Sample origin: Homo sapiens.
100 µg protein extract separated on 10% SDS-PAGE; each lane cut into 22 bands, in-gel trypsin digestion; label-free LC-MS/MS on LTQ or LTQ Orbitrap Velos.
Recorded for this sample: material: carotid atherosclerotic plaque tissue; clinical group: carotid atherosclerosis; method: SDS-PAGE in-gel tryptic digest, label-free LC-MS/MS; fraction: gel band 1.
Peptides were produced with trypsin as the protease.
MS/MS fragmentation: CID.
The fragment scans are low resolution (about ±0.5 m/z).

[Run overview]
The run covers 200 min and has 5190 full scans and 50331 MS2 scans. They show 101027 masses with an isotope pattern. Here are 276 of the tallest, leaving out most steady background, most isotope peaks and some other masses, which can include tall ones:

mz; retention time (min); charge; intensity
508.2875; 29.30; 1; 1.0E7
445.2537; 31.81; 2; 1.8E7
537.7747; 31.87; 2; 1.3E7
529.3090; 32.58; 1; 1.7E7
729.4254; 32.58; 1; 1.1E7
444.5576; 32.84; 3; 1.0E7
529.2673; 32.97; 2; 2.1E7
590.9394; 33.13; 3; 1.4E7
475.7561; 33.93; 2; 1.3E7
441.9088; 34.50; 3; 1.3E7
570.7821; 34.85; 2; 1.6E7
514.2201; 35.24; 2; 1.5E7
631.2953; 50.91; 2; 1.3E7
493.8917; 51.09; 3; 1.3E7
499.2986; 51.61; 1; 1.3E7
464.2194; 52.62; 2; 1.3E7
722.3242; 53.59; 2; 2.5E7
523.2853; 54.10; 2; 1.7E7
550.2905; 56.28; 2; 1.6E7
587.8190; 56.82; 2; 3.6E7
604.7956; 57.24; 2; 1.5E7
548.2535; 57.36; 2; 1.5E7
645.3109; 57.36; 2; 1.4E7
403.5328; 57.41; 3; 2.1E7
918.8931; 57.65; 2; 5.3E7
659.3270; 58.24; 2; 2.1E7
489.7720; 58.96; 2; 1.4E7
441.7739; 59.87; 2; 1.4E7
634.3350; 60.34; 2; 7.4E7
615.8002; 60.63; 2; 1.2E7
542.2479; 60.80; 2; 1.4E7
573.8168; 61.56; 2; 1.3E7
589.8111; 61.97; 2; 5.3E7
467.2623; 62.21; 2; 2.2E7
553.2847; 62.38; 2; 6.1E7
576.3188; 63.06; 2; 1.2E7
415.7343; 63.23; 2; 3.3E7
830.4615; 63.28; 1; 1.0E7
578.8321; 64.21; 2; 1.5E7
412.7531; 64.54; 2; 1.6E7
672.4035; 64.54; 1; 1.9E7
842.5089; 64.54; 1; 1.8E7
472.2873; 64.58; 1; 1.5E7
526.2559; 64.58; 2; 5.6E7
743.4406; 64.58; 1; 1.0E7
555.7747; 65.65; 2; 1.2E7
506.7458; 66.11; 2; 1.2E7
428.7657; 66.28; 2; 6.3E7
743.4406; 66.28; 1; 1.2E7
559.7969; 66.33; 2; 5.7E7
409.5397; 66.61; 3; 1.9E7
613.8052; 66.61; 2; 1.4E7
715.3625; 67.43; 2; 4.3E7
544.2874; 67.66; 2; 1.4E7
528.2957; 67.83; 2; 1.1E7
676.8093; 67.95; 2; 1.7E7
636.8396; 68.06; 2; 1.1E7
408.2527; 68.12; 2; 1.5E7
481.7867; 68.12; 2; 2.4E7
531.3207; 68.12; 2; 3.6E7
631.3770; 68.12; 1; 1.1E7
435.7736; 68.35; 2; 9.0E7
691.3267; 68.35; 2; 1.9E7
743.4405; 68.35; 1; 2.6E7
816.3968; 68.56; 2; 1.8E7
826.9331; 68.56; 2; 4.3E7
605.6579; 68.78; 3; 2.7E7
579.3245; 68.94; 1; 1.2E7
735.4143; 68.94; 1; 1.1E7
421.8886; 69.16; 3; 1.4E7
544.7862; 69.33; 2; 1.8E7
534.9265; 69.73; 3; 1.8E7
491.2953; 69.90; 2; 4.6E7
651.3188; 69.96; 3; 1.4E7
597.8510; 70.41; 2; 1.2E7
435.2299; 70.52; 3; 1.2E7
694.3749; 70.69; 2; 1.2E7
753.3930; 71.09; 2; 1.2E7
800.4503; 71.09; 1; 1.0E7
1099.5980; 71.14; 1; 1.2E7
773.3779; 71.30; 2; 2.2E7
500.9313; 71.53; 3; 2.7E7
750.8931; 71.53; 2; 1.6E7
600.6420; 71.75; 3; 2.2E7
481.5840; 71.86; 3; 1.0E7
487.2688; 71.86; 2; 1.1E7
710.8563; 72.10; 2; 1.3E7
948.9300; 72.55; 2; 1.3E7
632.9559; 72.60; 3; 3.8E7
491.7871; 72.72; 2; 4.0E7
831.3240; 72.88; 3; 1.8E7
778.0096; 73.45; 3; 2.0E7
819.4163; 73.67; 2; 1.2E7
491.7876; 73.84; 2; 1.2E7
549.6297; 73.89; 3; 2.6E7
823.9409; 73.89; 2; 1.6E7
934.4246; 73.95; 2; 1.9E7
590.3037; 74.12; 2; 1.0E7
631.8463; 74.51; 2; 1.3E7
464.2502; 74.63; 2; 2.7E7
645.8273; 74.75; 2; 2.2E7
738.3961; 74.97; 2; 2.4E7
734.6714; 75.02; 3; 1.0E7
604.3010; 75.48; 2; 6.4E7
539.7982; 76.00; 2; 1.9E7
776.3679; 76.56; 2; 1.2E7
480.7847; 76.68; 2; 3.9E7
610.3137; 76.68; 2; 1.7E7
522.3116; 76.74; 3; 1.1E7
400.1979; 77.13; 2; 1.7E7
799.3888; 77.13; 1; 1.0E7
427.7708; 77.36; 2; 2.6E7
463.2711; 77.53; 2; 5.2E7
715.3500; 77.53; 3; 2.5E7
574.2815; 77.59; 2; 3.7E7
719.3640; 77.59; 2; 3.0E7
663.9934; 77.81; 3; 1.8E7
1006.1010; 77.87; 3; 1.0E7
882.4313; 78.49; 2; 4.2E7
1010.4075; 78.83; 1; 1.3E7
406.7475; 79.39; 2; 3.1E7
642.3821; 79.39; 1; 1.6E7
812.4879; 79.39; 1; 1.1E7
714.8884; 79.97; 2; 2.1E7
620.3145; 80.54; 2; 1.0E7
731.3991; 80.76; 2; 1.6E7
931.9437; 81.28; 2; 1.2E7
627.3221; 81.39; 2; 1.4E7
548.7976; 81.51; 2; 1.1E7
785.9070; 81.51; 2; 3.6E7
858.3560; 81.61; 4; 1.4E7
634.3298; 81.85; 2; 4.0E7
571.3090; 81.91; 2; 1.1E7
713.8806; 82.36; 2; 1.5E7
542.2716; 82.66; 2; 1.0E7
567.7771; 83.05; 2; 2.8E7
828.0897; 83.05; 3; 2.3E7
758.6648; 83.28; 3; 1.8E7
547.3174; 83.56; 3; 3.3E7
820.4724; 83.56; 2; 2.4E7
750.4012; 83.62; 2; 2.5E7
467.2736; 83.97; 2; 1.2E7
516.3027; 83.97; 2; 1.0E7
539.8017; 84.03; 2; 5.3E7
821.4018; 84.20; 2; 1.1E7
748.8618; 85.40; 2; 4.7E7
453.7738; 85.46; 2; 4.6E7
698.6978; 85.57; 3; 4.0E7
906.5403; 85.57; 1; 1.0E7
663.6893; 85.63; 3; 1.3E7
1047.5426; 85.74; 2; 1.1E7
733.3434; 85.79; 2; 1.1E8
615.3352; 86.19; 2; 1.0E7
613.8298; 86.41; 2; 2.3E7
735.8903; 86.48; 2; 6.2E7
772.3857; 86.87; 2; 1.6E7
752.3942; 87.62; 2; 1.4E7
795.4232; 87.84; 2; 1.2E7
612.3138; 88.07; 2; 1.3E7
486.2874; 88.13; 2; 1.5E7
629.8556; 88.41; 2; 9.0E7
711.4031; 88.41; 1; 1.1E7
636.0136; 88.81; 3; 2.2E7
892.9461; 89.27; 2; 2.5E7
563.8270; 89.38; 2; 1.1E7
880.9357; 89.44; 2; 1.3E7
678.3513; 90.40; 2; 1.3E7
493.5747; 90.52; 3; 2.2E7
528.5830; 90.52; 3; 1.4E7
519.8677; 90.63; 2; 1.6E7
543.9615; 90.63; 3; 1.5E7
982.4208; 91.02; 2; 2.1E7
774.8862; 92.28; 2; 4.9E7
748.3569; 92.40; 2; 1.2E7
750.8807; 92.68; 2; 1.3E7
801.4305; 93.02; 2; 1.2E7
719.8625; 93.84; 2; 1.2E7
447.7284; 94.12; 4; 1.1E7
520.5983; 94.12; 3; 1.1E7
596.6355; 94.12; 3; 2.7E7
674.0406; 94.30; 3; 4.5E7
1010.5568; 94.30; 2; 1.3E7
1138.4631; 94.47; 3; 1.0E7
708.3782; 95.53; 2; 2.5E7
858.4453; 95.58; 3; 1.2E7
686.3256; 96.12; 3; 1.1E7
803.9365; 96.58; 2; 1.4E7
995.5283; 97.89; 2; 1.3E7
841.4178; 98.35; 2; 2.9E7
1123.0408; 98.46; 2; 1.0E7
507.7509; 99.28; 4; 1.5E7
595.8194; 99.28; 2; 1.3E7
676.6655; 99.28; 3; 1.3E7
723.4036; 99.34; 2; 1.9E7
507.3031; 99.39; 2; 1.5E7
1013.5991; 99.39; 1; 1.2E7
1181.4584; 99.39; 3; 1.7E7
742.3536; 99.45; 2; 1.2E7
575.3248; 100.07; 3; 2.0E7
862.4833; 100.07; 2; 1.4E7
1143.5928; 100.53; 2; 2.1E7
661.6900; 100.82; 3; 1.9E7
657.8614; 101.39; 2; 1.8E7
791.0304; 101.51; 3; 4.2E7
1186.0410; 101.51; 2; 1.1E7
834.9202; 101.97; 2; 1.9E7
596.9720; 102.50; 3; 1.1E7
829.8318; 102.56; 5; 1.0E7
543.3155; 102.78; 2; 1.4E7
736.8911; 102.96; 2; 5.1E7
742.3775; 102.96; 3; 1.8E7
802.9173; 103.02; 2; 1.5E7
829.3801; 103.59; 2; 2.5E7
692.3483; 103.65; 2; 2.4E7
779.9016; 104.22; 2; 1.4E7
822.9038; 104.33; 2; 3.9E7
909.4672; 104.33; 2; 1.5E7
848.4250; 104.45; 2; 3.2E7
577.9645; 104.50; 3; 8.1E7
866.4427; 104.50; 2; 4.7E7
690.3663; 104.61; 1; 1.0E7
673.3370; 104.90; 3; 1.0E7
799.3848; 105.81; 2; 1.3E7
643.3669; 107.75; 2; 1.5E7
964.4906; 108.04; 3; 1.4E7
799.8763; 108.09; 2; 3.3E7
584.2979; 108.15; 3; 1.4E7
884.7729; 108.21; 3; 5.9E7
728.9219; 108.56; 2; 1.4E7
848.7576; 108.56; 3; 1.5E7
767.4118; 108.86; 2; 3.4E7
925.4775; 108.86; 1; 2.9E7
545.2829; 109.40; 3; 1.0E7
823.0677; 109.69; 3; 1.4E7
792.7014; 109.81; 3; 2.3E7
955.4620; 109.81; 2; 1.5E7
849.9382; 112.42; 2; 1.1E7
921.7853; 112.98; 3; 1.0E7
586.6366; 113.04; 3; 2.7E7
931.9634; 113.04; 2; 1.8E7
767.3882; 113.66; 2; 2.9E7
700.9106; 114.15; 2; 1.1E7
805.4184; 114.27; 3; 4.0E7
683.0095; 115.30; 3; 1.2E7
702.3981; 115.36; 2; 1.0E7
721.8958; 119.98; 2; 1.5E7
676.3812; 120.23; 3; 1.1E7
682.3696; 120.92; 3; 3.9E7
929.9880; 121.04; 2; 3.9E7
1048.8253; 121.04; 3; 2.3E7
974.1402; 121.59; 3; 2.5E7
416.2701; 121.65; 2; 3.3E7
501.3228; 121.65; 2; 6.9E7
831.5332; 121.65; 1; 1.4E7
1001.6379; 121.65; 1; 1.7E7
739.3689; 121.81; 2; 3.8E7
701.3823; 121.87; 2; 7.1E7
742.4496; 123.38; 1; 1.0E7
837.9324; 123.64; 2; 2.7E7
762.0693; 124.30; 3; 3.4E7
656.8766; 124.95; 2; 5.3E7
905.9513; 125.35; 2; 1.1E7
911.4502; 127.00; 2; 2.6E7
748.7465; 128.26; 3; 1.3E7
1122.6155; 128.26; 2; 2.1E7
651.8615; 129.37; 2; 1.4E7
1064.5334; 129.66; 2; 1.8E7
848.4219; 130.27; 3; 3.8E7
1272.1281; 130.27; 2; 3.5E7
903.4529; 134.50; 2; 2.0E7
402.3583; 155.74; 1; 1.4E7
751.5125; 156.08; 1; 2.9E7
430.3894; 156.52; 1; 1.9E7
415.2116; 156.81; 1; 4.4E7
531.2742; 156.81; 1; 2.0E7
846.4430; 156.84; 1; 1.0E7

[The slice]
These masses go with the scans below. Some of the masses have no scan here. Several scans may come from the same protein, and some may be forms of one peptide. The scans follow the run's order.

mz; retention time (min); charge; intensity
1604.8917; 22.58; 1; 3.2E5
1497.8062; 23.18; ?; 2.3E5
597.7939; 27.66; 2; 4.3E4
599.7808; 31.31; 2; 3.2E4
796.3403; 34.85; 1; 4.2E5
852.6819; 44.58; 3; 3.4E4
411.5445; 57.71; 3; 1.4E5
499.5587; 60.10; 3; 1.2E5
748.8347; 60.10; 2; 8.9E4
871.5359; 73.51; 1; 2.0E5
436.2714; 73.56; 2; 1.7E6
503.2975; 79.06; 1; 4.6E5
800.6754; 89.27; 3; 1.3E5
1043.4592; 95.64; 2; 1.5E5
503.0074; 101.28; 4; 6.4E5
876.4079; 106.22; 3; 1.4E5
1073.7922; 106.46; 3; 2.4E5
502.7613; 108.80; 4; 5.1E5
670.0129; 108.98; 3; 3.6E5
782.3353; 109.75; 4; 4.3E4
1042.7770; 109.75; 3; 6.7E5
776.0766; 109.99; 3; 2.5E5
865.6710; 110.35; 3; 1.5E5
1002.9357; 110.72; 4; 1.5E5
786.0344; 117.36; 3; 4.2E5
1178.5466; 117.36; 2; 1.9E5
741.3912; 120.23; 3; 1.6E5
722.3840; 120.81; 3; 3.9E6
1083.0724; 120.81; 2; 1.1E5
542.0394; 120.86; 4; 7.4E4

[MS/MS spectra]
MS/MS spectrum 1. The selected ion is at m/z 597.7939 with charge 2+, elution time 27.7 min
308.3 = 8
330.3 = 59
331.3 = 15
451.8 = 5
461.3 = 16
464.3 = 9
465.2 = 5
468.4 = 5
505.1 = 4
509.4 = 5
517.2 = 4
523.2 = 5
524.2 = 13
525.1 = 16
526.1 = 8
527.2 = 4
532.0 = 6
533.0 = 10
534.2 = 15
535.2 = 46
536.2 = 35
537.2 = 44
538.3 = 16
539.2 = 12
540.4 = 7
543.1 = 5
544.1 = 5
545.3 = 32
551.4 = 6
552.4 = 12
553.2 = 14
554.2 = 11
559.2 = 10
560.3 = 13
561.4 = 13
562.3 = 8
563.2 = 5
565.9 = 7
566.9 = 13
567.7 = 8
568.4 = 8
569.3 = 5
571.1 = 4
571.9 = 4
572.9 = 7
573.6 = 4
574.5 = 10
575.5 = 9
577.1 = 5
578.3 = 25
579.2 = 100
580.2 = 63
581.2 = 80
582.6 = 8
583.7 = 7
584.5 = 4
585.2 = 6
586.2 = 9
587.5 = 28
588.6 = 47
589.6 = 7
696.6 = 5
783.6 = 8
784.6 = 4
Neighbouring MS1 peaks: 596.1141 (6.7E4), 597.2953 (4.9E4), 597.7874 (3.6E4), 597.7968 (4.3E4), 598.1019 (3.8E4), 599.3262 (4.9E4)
Putative peptide: C(cam)LHSHAEALR as its M+1 isotope
How sure: 25%
Runners-up: none
Protein: Stabilin-1 (STAB1, Q9NY15), if the peptide is right
Peak identities:
588.6 parent-H2O++
559.2 y5
783.6 y7
784.6 y7 iso1

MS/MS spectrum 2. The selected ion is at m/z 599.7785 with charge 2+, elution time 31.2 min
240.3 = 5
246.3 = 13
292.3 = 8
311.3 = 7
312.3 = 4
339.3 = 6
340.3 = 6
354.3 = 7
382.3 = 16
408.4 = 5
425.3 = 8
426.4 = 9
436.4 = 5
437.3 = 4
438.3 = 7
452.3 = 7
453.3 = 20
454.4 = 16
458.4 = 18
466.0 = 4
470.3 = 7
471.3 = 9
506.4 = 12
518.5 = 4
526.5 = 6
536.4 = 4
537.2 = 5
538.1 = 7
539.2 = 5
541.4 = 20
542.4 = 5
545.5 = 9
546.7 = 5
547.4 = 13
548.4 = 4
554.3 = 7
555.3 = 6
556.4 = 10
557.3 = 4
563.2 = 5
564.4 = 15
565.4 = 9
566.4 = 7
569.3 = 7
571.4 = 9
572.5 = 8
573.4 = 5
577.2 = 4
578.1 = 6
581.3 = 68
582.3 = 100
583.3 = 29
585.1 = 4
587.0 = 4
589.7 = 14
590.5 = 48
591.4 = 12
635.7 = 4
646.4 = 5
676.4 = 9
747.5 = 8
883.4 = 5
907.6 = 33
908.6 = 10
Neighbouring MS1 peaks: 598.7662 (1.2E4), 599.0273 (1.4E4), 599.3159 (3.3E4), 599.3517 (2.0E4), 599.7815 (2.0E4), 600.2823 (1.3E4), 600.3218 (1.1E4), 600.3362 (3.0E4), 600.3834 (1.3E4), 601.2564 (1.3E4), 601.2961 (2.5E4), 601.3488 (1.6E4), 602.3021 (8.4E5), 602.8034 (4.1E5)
Putative peptide: YQC(cam)TVSNAAGK
How sure: 98%
Runners-up: none
Protein: Hemicentin-1 (HMCN1, Q96RW7)
Peak identities:
590.5 parent-H2O++
907.6 y9
547.4 y6
908.6 y9 iso1
292.3 b2
747.5 y8
452.3 b3
646.4 y7
548.4 y6 iso1

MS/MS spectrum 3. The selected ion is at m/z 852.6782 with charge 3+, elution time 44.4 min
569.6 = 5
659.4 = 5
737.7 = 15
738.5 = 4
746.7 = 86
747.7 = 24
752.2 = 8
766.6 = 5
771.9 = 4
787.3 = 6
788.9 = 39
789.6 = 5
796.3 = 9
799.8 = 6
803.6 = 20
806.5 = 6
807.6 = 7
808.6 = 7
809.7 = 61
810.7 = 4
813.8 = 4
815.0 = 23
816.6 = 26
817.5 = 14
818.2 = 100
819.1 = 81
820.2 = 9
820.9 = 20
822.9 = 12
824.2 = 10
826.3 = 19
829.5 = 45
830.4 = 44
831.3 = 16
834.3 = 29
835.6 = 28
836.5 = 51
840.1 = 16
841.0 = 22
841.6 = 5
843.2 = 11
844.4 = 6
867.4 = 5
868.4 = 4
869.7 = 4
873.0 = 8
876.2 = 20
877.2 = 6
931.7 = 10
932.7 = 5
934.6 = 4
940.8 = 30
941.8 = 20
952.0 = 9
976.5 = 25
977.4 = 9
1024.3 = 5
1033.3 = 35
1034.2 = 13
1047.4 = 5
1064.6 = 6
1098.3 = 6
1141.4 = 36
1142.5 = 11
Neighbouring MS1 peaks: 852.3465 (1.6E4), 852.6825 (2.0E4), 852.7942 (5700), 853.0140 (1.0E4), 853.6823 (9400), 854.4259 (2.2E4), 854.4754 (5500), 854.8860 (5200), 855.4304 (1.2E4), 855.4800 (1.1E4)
Putative peptide: unassigned

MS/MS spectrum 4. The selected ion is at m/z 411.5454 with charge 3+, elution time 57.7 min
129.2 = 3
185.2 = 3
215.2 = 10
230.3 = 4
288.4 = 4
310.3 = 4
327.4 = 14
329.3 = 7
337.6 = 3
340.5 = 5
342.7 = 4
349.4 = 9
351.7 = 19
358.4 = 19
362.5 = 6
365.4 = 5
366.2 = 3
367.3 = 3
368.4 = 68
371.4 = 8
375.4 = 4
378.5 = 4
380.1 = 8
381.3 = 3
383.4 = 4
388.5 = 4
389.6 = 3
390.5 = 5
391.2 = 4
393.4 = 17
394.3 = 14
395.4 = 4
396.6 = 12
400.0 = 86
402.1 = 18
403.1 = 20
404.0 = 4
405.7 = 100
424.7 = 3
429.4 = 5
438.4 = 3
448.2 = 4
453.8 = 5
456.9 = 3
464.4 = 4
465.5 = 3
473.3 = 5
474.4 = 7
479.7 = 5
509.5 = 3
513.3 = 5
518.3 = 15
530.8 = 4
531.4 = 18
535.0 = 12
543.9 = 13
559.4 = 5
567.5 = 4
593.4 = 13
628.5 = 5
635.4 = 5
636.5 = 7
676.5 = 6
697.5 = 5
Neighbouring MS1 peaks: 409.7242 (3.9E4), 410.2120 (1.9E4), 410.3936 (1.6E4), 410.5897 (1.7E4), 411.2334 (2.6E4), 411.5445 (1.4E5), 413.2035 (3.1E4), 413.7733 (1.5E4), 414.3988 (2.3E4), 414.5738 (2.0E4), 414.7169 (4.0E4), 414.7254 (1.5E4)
Putative peptide: KQTC(cam)PSGWLR
How sure: 98%
Runners-up: none
Protein: Stabilin-1 (STAB1, Q9NY15)
Peak identities:
405.7 parent-H2O+++
351.7 b6++
358.4 b3 or y6++
531.4 y4
518.3 b4
543.9 y9-H2O++
349.4 y6-H2O++
371.4 b7-H2O++
474.4 y3
288.4 y2

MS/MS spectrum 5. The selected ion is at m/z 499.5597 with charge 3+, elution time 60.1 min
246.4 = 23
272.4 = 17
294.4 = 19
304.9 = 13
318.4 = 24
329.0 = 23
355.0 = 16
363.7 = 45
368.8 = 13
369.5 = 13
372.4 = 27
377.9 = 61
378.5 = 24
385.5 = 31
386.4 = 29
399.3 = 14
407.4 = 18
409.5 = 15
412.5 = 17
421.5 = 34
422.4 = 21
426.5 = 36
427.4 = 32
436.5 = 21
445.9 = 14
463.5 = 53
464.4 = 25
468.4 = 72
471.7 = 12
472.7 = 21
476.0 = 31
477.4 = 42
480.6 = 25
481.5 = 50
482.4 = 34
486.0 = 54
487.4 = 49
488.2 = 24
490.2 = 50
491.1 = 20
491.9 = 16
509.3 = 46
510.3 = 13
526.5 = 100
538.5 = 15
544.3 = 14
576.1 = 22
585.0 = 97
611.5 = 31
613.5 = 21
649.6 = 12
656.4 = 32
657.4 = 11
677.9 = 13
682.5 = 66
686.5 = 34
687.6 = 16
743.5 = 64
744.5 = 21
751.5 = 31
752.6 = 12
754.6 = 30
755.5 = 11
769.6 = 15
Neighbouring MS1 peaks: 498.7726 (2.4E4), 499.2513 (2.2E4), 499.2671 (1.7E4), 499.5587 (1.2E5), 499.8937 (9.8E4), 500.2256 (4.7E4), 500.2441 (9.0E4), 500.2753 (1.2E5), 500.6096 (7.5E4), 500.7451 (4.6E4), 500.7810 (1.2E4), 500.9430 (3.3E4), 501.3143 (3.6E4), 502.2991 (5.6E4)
Putative peptide: TM(ox)HGTPISFSC(cam)SR
How sure: 98%
Runners-up: none
Protein: Stabilin-1 (STAB1, Q9NY15)
Peak identities:
743.5 y6
377.9 b7++
509.3 y4
477.4 y8++
421.5 b8++
656.4 y5
754.6 b7
372.4 y6++
744.5 y6 iso1
538.5 b10++
544.3 b5
510.3 y4 iso1
657.4 y5 iso1
755.5 b7 iso1

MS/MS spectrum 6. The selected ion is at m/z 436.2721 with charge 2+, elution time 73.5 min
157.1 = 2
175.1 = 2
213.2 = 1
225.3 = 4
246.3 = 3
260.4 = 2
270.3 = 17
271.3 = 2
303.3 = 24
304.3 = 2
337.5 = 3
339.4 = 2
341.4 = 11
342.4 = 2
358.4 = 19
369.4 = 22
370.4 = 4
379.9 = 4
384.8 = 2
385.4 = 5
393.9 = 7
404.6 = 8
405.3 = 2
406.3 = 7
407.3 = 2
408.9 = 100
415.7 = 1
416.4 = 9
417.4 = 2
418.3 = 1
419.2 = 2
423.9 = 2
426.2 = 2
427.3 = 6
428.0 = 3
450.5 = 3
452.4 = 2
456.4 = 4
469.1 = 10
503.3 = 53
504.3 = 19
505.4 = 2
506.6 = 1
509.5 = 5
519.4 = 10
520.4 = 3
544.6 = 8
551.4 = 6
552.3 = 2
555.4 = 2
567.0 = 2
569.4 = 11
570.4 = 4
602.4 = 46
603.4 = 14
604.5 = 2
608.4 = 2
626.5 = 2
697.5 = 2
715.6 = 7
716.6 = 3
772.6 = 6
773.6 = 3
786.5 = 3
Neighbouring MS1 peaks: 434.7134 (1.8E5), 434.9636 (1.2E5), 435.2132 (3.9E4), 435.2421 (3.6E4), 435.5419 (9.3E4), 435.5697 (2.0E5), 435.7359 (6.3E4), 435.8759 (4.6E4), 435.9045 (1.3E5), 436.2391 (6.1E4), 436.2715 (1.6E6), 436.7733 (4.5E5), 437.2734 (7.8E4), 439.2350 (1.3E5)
Putative peptide: VGIVSLGAR
How sure: 99%
Runners-up: none
Protein: Stabilin-1 (STAB1, Q9NY15)
Peak identities:
503.3 y5
602.4 y6
303.3 y3
369.4 b4
358.4 y7++
504.3 y5 iso1
270.3 b3
603.4 y6 iso1
569.4 b6
341.4 a4
416.4 y4
715.6 y7
551.4 b6-H2O
772.6 y8
456.4 b5
570.4 b6 iso1
370.4 b4 iso1
246.3 y2
773.6 y8 iso1
716.6 y7 iso1
417.4 y4 iso1
552.3 b6-H2O iso1
626.5 b7

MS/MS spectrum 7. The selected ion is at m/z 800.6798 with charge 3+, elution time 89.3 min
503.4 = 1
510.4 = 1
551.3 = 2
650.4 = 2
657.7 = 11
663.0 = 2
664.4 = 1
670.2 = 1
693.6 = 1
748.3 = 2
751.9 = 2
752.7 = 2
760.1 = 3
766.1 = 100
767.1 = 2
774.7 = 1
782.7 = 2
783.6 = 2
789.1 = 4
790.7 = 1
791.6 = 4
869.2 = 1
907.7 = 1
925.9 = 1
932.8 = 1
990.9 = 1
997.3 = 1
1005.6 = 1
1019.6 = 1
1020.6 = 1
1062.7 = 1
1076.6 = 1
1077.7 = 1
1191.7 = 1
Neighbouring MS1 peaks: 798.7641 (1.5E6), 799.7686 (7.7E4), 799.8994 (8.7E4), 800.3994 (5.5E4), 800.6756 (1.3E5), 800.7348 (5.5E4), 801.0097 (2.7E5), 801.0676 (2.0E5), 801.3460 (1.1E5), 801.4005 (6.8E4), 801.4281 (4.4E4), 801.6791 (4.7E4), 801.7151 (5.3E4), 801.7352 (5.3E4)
Putative peptide: no reliable match

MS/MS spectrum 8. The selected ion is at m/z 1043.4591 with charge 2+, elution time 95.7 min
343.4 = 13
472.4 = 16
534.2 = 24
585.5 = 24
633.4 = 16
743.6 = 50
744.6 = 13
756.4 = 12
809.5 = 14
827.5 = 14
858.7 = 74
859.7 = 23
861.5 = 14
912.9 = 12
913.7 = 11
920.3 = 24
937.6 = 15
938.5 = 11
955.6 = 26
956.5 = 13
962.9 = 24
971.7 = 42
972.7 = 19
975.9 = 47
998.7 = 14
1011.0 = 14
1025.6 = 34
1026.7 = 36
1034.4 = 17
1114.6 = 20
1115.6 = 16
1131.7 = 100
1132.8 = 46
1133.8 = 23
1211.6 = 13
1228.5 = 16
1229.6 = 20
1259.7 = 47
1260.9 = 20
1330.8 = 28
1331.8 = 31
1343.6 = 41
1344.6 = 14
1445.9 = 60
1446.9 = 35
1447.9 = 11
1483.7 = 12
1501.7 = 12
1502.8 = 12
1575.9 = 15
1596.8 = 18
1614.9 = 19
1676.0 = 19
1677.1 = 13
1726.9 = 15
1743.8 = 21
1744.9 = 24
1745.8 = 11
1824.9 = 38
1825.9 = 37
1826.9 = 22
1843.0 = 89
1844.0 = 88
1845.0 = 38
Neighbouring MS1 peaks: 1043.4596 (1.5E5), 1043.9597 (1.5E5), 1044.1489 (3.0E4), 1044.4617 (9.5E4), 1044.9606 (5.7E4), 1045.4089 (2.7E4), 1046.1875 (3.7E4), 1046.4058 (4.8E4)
Putative peptide: C(cam)SYTEDAQC(cam)IDGTIEVPK
How sure: 99%
Runners-up: none
Protein: Beta-2-glycoprotein 1 (APOH, P02749)
Peak identities:
1131.7 y10
1843.0 b16
1844.0 b16 iso1
858.7 y8
1445.9 y13
743.6 y7
1259.7 y11
1132.8 y10 iso1
971.7 y9
1343.6 b11
1824.9 b16-H2O
1825.9 b16-H2O iso1
1446.9 y13 iso1
1330.8 y12
955.6 b8
920.3 y16++
585.5 y5
1744.9 b15 iso1
859.7 y8 iso1
1743.8 b15
1260.9 y11 iso1
1114.6 y10-NH3
1614.9 b14
1676.0 y15
972.7 y9 iso1
1596.8 b14-H2O
1034.4 parent-H2O++
472.4 y4
1228.5 b10
809.5 b7-H2O
827.5 b7
1344.6 b11 iso1
744.6 y7 iso1
1677.1 y15 iso1
343.4 y3
1211.6 b10-NH3
956.5 b8 iso1
1502.8 b13 iso1
1501.7 b13
756.4 b6
1483.7 b13-H2O

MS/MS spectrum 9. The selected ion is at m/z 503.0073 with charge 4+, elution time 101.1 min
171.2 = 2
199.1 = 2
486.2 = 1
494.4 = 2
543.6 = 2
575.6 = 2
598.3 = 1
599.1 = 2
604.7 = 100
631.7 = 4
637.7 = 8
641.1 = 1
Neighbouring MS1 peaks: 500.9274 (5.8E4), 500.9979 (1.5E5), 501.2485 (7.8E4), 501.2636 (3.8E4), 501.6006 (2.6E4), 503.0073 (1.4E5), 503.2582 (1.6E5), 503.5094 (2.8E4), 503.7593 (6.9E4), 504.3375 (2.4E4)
Putative peptide: VVSSDHEAVN(deam)GILHFIDR
How sure: 40%
Runners-up: none
Protein: Stabilin-1 (STAB1, Q9NY15), if the peptide is right
Peak identities:
604.7 y16+++
637.7 y17+++
171.2 a2
543.6 y9++
199.1 b2

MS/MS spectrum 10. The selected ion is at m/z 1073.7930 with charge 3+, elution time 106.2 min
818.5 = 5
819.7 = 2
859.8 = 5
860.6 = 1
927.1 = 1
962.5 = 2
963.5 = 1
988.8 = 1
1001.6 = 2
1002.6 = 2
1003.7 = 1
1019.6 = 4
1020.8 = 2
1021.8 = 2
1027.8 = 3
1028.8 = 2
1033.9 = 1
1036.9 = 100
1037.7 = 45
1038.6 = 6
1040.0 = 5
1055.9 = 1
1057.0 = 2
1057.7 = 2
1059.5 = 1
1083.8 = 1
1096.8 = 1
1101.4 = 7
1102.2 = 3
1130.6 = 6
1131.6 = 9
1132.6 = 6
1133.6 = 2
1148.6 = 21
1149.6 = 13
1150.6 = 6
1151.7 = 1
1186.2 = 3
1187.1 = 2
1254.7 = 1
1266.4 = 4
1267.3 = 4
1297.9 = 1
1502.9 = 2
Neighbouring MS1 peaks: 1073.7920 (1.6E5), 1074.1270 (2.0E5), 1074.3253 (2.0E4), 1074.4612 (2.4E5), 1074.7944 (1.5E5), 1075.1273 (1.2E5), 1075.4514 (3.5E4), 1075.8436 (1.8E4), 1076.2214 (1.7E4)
Putative peptide: LNTC(cam)SIC(cam)GLEPPC(cam)PEGSQEQGSPEAC(cam)WR
How sure: 90%
Runners-up: none
Protein: Stabilin-1 (STAB1, Q9NY15)
Peak identities:
1036.9 y18++
1148.6 b10
1149.6 b10 iso1
1131.6 b10-NH3
1101.4 y19++
1130.6 b10-H2O
1132.6 b10-NH3 iso1
818.5 y6
1019.6 b9
1266.4 y22++
1186.2 y21++
962.5 y8
819.7 y6 iso1
963.5 y8 iso1

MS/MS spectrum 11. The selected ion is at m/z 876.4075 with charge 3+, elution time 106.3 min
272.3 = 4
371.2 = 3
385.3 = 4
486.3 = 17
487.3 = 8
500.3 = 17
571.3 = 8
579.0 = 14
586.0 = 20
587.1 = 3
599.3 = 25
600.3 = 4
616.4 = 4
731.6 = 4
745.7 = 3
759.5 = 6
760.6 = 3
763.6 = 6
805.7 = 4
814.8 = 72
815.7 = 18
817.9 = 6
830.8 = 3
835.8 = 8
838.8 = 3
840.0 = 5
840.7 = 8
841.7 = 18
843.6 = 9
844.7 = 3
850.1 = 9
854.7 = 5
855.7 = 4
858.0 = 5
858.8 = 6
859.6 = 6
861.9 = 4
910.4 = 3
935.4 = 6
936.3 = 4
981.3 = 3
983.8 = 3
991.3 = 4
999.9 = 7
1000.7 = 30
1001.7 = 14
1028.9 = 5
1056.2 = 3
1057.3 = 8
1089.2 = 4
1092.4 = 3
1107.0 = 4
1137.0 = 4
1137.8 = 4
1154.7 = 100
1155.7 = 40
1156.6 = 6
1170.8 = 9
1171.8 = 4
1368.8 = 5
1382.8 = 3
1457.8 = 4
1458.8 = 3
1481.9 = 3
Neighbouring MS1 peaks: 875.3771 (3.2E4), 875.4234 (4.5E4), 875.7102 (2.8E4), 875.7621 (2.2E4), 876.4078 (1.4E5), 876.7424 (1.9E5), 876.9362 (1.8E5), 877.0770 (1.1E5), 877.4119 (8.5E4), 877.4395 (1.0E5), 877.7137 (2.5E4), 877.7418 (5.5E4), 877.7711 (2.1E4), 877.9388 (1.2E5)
Putative peptide: no peptide assigned

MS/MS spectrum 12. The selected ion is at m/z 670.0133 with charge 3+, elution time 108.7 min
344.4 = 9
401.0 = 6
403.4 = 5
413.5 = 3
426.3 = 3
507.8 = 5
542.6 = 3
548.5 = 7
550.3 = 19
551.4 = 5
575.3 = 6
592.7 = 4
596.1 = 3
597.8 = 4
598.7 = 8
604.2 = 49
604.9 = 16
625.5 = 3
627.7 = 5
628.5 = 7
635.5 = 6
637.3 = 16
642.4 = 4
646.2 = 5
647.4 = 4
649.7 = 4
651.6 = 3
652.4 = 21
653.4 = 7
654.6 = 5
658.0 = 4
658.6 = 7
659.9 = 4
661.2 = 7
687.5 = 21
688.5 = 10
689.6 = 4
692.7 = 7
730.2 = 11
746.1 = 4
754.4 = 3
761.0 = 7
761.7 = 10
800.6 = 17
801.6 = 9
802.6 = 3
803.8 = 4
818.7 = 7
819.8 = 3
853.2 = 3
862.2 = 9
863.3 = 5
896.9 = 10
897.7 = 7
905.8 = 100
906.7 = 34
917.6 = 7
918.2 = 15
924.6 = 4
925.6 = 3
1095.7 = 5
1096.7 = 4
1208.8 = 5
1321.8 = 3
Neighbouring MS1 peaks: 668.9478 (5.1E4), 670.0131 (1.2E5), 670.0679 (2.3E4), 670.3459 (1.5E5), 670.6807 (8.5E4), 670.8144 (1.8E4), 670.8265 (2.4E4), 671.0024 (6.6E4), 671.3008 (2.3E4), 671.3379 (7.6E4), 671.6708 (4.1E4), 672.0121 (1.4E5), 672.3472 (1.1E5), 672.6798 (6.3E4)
Putative peptide: VVSSDHEAVNGILHFIDR
How sure: 99%
Runners-up: none
Protein: Stabilin-1 (STAB1, Q9NY15)
Peak identities:
905.8 y16++
604.2 y16+++
687.5 y5
652.4 b13-H2O++
550.3 y4
800.6 y6
637.3 y17+++
604.9 b12++
730.2 b14++
688.5 y5 iso1
896.9 y16-H2O++ or y16-NH3++
801.6 y6 iso1
862.2 y15++
344.4 y5++
761.0 y13++
818.7 y14++
548.5 b11++
917.6 b17++
692.7 y12++
551.4 y4 iso1
1095.7 b11
1208.8 b12
403.4 y3
924.6 b9
592.7 y10++
1096.7 b11 iso1
625.5 b6
754.4 b7
1321.8 b13
925.6 b9 iso1

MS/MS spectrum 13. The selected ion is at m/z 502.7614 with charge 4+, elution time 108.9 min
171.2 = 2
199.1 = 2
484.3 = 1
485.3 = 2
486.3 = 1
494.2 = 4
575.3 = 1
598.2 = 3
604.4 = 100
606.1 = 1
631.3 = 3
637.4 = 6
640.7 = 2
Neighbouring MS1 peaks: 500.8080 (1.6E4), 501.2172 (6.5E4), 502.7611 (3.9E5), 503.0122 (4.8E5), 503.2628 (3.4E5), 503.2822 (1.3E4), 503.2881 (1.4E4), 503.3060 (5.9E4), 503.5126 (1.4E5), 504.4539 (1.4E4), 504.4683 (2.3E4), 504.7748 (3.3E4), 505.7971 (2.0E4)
Putative peptide: VVSSDHEAVNGILHFIDR
How sure: 90%
Runners-up: none
Protein: Stabilin-1 (STAB1, Q9NY15)
Peak identities:
604.4 y16+++ or b12++
171.2 a2
199.1 b2

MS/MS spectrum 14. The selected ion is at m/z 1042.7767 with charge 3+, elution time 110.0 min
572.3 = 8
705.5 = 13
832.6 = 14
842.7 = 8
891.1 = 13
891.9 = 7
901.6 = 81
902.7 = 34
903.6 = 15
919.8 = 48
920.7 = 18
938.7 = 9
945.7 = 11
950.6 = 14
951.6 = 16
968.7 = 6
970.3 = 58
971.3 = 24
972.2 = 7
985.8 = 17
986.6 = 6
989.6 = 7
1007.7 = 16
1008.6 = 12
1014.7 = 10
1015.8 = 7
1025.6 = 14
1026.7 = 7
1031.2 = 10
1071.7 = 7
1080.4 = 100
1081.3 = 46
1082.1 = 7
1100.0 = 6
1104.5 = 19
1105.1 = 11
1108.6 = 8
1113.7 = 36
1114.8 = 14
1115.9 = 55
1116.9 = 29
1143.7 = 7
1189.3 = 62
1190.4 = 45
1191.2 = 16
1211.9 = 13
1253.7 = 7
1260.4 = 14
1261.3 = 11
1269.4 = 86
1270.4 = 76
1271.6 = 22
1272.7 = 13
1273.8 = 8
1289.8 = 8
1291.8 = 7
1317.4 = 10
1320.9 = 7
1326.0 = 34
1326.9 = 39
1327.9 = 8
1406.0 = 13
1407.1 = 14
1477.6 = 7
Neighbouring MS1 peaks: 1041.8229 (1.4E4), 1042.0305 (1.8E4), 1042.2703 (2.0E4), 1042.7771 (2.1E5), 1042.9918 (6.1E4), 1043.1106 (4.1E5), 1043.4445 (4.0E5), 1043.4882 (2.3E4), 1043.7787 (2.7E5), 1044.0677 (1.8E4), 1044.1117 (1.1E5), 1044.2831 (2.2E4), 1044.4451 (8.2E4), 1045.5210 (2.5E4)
Putative peptide: GDGSC(cam)LC(cam)FAGYTGPHC(cam)DQELPVC(cam)QELR
How sure: 99%
Runners-up: none
Protein: Stabilin-1 (STAB1, Q9NY15)
Peak identities:
1080.4 y18++
1269.4 y21++
901.6 y7
1189.3 y20++
970.3 y16++
1115.9 y19++
919.8 y15++
1113.7 b20++
902.7 y7 iso1
1326.0 y22++
985.8 y25+++
1025.6 b10
1260.4 y21-H2O++
1211.9 b22++
705.5 y5
1406.0 y23++
891.1 y14++
1014.7 y8
842.7 y13++
1289.8 b12
1026.7 b10 iso1
1477.6 y25++
1015.8 y8 iso1
1253.7 y10-H2O
1291.8 b23++
1143.7 y9
968.7 b9

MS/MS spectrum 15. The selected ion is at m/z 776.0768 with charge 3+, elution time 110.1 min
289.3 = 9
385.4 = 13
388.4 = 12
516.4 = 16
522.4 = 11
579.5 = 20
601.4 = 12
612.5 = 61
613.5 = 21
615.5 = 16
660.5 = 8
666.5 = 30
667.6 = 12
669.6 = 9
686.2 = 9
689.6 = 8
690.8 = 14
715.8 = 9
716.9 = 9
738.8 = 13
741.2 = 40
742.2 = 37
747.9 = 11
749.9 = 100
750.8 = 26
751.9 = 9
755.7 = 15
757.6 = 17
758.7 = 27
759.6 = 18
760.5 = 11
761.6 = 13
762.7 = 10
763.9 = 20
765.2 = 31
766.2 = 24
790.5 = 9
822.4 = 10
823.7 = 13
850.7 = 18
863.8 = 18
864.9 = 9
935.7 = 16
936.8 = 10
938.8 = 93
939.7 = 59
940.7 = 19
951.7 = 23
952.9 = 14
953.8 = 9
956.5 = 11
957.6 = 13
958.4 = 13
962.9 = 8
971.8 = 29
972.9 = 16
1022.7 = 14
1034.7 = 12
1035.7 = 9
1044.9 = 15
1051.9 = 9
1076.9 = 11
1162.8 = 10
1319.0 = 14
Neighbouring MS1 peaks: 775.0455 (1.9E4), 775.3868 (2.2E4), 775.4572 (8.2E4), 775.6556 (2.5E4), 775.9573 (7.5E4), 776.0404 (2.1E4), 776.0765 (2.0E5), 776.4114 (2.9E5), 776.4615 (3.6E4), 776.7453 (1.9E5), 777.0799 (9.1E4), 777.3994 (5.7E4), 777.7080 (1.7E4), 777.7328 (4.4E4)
Putative peptide: LRSEDLLEQGYATALSGHPLR
How sure: 99%
Runners-up: none
Protein: Stabilin-1 (STAB1, Q9NY15)
Peak identities:
938.8 b8-H2O
939.7 b8-H2O iso1
666.5 y6
971.8 b18++
951.7 y9
579.5 y5
863.8 y16++
850.7 y8
952.9 y9 iso1
1022.7 y10
385.4 y3
738.8 y20+++ or b13++
761.6 y7-H2O
667.6 y6 iso1
601.4 b5
522.4 y4
1076.9 b20++
956.5 b8
686.2 y13++

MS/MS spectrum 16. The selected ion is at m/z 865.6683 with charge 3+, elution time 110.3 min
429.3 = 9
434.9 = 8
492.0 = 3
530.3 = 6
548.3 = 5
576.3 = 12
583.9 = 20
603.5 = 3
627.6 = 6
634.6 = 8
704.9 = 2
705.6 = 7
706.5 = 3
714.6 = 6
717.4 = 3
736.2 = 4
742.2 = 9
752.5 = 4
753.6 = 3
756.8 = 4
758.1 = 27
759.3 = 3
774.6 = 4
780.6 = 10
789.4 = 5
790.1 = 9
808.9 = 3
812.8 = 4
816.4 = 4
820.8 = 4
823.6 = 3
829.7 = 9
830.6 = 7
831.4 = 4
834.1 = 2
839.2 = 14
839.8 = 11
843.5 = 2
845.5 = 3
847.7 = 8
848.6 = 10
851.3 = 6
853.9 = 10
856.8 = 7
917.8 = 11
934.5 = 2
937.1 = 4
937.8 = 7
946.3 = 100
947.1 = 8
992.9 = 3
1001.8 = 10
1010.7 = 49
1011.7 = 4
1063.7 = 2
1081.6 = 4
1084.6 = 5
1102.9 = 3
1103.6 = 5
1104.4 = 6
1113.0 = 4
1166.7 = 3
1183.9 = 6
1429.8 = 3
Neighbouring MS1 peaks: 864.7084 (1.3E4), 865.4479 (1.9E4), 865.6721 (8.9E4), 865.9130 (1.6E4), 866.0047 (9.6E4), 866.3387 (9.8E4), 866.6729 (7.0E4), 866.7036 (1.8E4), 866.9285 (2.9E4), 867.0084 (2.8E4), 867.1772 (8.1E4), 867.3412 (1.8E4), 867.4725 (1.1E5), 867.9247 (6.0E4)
Putative peptide: C(pyrocam)LDGFEGDGFSC(cam)TPSNPC(cam)SHPDR
How sure: 70%
Runners-up: none
Protein: Stabilin-1 (STAB1, Q9NY15), if the peptide is right
Peak identities:
946.3 y17++
1010.7 y18++
758.1 y13++
583.9 y10++
576.3 b5
917.8 y16++
780.6 y21+++
1001.8 y18-H2O++
742.2 y20+++
429.3 b4
434.9 y7++
634.6 y11++
714.6 y12++
1081.6 b10
992.9 b18++
1429.8 b13
1166.7 y10
934.5 b9

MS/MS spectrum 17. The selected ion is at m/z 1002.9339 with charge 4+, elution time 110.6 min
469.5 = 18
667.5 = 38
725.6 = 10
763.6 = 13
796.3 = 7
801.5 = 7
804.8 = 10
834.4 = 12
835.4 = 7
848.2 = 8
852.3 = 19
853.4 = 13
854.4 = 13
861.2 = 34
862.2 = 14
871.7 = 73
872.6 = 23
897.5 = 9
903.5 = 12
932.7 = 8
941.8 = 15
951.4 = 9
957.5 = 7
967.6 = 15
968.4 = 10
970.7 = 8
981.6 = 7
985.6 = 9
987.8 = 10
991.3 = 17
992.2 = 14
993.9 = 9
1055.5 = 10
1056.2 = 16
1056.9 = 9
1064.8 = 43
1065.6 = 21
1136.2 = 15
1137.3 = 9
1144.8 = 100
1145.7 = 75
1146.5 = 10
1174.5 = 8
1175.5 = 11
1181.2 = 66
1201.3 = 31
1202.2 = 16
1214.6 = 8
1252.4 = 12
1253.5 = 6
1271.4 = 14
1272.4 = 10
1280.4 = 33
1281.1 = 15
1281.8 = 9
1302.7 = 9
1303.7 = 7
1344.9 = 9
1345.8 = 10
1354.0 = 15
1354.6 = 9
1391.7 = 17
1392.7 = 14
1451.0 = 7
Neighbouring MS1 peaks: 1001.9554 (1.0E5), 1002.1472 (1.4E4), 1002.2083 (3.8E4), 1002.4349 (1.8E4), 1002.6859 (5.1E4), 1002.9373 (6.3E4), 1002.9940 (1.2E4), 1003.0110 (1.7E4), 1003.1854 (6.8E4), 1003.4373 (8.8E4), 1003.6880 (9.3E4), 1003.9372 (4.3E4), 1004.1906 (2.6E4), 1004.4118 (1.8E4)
Putative peptide: KIQVPDC(cam)C(cam)PGFFGTLC(cam)EPC(cam)PGGLGGVC(cam)SGHGQC(cam)QDR as its M+1 isotope
How sure: 50%
Runners-up: none
Protein: Stabilin-1 (STAB1, Q9NY15), if the peptide is right
Peak identities:
1144.8 y21++
871.7 y17++
1064.8 y20++
861.2 b15++
1280.4 y24++
1201.3 y22++
469.5 b4
1354.0 y25++
763.6 y21+++ or y6
725.6 b12++
951.4 y18++
1302.7 b11
957.5 y8

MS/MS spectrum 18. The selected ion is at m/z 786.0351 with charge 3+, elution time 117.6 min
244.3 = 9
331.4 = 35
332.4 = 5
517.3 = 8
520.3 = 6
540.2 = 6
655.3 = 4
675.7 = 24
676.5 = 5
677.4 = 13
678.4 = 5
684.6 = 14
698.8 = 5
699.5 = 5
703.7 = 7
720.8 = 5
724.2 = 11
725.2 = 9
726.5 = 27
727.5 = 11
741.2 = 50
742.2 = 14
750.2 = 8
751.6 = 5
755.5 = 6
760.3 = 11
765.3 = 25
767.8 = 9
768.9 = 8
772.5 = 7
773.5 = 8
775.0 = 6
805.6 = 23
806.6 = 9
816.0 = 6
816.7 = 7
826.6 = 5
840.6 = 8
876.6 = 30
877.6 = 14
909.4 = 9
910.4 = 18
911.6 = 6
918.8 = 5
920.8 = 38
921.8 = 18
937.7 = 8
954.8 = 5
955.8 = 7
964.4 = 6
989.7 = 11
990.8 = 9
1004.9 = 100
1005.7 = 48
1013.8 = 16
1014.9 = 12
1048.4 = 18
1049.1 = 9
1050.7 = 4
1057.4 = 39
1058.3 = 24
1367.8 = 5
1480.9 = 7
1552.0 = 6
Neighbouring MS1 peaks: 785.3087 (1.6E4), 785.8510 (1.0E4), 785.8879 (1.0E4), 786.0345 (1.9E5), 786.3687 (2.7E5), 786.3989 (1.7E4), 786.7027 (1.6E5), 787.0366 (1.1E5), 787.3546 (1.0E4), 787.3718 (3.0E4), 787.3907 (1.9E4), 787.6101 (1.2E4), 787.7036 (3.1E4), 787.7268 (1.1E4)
Putative peptide: APNPC(cam)WPSPC(cam)SLLAQC(cam)SVSPK
How sure: 99%
Runners-up: none
Protein: Stabilin-1 (STAB1, Q9NY15)
Peak identities:
1004.9 b18-H2O++
741.2 b13++
1057.4 b19++
920.8 b16++
331.4 y3
876.6 y8
726.5 b6
675.7 y12++ or b12-H2O++
805.6 y7
910.4 b8
1048.4 b19-H2O++
1013.8 b18++
877.6 y8 iso1
684.6 b12++
677.4 y6
989.7 y9
724.2 y13++
727.5 b6 iso1
806.6 y7 iso1
767.8 y14++ or b14-H2O++
990.8 y9 iso1
909.4 y16++
244.3 y2
840.6 b15++
517.3 y5
1480.9 b13
1552.0 b14
816.0 y15++
678.4 y6 iso1
1367.8 b12

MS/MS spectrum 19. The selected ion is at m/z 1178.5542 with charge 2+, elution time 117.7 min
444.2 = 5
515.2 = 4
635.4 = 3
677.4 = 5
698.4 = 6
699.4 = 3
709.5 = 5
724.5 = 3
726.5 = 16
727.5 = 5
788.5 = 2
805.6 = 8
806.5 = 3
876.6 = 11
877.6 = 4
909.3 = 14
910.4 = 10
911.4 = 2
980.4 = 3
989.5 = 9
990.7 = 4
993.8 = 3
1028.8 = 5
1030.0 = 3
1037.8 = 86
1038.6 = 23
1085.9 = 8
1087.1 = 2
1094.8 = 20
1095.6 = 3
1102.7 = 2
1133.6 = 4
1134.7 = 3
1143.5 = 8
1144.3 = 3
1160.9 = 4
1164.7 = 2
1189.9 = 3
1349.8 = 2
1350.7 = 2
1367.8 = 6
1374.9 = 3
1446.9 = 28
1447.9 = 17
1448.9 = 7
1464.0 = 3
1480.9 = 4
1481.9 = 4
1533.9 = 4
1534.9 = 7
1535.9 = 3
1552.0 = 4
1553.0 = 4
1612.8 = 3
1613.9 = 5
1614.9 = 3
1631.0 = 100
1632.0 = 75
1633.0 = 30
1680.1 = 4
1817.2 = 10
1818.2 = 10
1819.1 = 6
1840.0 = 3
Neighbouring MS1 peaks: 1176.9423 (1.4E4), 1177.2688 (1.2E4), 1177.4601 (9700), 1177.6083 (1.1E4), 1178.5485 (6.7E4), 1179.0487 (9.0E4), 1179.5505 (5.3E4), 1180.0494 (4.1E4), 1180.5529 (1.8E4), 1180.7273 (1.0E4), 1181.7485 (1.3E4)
Same neutral mass as scan 18, at another charge and at about the same time. The peaks in common include scan 18's b6, b12, b13, b14, y6, y8 and y16++.
Putative peptide: APNPC(cam)WPSPC(cam)SLLAQC(cam)SVSPK
How sure: 99%
Runners-up: none
Protein: Stabilin-1 (STAB1, Q9NY15)
Peak identities:
1631.0 y15
1037.8 y18++
1632.0 y15 iso1
1446.9 y13
1094.8 y19++
1447.9 y13 iso1
726.5 b6
909.3 y16++
876.6 y8
1817.2 y16
1818.2 y16 iso1
989.5 b9-H2O or y9
1143.5 y20++
1085.9 y19-H2O++
1534.9 b14-NH3
1367.8 b12
698.4 a6
1613.9 y15-NH3
709.5 b6-NH3
677.4 y6
727.5 b6 iso1
1480.9 b13
1680.1 b15
877.6 y8 iso1
1481.9 b13 iso1
1552.0 b14
1553.0 b14 iso1
1189.9 y11
1614.9 y15-NH3 iso1
1840.0 b16
1535.9 b14-NH3 iso1
788.5 y7-NH3
1102.7 y10

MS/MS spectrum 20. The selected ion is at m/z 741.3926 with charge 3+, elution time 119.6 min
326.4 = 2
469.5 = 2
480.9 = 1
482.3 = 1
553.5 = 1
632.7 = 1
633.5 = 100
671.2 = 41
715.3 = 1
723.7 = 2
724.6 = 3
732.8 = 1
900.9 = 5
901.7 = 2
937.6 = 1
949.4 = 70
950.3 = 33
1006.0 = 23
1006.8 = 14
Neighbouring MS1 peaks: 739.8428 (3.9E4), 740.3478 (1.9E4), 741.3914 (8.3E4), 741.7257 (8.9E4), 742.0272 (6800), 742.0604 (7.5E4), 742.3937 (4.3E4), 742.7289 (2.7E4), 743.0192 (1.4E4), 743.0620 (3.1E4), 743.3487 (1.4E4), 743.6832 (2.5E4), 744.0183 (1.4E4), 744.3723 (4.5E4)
Putative peptide: VLLPPEALHWEPD(cam)DAPIPR
How sure: 20%
Runners-up: VLLPPEALHWEPDD(cam)APIPR 15%
Too few site-determining ions to place the modification firmly.
Protein: Stabilin-1 (STAB1, Q9NY15), if the peptide is right
Peak identities for the first candidate:
633.5 y16+++
949.4 y16++
1006.0 y17++
900.9 y15++
326.4 b3
937.6 y8
553.5 y5

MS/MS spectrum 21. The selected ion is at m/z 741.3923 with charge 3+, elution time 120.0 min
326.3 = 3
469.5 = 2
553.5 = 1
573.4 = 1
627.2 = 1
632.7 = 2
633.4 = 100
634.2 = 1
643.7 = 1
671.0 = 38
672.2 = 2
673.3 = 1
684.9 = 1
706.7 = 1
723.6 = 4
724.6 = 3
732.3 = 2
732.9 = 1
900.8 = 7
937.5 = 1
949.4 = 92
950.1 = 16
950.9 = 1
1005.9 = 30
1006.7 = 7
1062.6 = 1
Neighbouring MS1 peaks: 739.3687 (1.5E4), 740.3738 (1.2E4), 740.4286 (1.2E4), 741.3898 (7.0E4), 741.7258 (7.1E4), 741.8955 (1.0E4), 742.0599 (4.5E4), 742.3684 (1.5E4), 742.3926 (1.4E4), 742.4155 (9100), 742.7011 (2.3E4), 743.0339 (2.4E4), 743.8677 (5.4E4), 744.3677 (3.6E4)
Putative peptide: VLLPPEALHWEPD(cam)DAPIPR
How sure: 20%
Runners-up: VLLPPEALHWEPDD(cam)APIPR 15%
Too few site-determining ions to place the modification firmly.
Protein: Stabilin-1 (STAB1, Q9NY15), if the peptide is right
Peak identities for the first candidate:
633.4 y16+++
949.4 y16++
671.0 y17+++
1005.9 y17++
900.8 y15++
326.3 b3

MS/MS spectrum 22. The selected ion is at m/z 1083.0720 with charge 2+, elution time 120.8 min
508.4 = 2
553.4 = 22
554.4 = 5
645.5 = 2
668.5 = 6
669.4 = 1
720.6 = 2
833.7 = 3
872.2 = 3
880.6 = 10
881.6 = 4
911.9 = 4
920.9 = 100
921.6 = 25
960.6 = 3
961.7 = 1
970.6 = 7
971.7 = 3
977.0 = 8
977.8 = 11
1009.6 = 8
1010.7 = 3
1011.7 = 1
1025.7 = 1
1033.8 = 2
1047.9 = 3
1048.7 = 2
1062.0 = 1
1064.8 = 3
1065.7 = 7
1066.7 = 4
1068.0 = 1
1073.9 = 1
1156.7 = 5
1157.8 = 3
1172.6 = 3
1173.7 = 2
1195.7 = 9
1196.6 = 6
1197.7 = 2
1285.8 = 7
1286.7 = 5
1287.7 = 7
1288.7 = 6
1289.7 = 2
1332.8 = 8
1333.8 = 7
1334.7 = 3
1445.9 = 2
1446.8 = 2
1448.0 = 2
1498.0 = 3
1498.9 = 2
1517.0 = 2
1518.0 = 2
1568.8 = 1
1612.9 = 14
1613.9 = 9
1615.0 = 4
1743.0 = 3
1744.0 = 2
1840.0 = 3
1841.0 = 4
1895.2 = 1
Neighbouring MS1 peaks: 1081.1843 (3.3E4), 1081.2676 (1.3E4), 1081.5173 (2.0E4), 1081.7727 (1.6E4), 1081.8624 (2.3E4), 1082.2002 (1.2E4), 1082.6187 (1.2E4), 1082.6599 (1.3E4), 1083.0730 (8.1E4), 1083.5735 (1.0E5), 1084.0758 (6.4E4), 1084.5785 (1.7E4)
Putative peptide: VLLPPEALHWEPDDAPIPR
How sure: 99%
Runners-up: none
Protein: Stabilin-1 (STAB1, Q9NY15)
Peak identities:
920.9 y16++
553.4 y5
1612.9 b14
880.6 y8
1613.9 b14 iso1
1195.7 y10
977.0 y17++
1332.8 y11
1009.6 y9
970.6 b9
1333.8 y11 iso1
1285.8 b11
1196.6 y10 iso1
668.5 y6
1156.7 b10
1286.7 b11 iso1
554.4 y5 iso1
881.6 y8 iso1
1841.0 y16 iso1
1498.0 b13
833.7 b8
1840.0 y16
1743.0 y15
1157.8 b10 iso1
872.2 y15++
971.7 b9 iso1
1010.7 y9 iso1
1033.8 y18++
1517.0 y13
720.6 b7
1446.8 y12 iso1
1445.9 y12
1518.0 y13 iso1
1744.0 y15 iso1
669.4 y6 iso1

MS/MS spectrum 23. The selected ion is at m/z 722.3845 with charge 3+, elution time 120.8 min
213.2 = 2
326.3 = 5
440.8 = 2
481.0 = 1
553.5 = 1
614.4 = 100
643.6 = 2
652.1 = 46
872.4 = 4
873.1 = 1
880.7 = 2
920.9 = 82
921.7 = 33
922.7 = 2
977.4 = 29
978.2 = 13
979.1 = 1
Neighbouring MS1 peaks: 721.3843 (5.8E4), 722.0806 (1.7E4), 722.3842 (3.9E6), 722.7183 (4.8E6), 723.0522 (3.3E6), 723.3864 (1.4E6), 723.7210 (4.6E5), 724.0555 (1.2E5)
Same neutral mass as scan 22, in a different charge state and at about the same time. Shared peaks include scan 22's y5, y15++, y16++ and y17++.
Putative peptide: VLLPPEALHWEPDDAPIPR
How sure: 90%
Runners-up: none
Protein: Stabilin-1 (STAB1, Q9NY15)
Peak identities:
614.4 y16+++
920.9 y16++
652.1 y17+++
977.4 y17++
326.3 b3
872.4 y15++
553.5 y5

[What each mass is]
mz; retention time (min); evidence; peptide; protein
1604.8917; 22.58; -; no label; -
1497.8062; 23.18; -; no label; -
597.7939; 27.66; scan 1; C(cam)LHSHAEALR as its M+1 isotope (only a guess); STAB1, if the peptide is right
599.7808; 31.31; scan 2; YQC(cam)TVSNAAGK; HMCN1
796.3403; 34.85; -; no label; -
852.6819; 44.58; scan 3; no label; -
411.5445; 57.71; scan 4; KQTC(cam)PSGWLR; STAB1
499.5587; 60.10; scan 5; TM(ox)HGTPISFSC(cam)SR; STAB1
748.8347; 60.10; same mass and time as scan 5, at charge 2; TM(ox)HGTPISFSC(cam)SR; STAB1
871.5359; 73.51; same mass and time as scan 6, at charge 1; VGIVSLGAR; STAB1
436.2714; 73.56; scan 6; VGIVSLGAR; STAB1
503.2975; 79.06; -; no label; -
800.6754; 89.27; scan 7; no label; -
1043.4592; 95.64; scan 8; C(cam)SYTEDAQC(cam)IDGTIEVPK; APOH
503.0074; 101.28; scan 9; VVSSDHEAVN(deam)GILHFIDR (only a guess); STAB1, if the peptide is right
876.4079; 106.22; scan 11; no label; -
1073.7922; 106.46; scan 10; LNTC(cam)SIC(cam)GLEPPC(cam)PEGSQEQGSPEAC(cam)WR; STAB1
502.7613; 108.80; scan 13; VVSSDHEAVNGILHFIDR; STAB1
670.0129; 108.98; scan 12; VVSSDHEAVNGILHFIDR; STAB1
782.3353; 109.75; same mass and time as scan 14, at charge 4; GDGSC(cam)LC(cam)FAGYTGPHC(cam)DQELPVC(cam)QELR; STAB1
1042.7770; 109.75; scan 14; GDGSC(cam)LC(cam)FAGYTGPHC(cam)DQELPVC(cam)QELR; STAB1
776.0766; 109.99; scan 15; LRSEDLLEQGYATALSGHPLR; STAB1
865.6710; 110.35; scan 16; C(pyrocam)LDGFEGDGFSC(cam)TPSNPC(cam)SHPDR (uncertain); STAB1, if the peptide is right
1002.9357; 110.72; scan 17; KIQVPDC(cam)C(cam)PGFFGTLC(cam)EPC(cam)PGGLGGVC(cam)SGHGQC(cam)QDR as its M+1 isotope (uncertain); STAB1, if the peptide is right
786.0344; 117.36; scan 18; APNPC(cam)WPSPC(cam)SLLAQC(cam)SVSPK; STAB1
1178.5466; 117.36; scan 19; APNPC(cam)WPSPC(cam)SLLAQC(cam)SVSPK; STAB1
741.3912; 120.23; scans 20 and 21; VLLPPEALHWEPD(cam)DAPIPR (only a guess); STAB1, if the peptide is right
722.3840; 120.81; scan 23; VLLPPEALHWEPDDAPIPR; STAB1
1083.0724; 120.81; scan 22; VLLPPEALHWEPDDAPIPR; STAB1
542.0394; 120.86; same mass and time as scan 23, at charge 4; VLLPPEALHWEPDDAPIPR; STAB1

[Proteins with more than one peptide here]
- Scans 4, 5, 6, 10, 12, 13, 14, 15, 18, 19, 22 and 23: 9 peptides of Stabilin-1 (STAB1, Q9NY15). These scans cover residues 52-61, 177-203, 232-252, 1653-1673, 1689-1725, 1818-1830, 1883-1910 and 2280-2288 of its 2570 residues. Scans 1, 9, 16, 17, 20 and 21 may belong here too.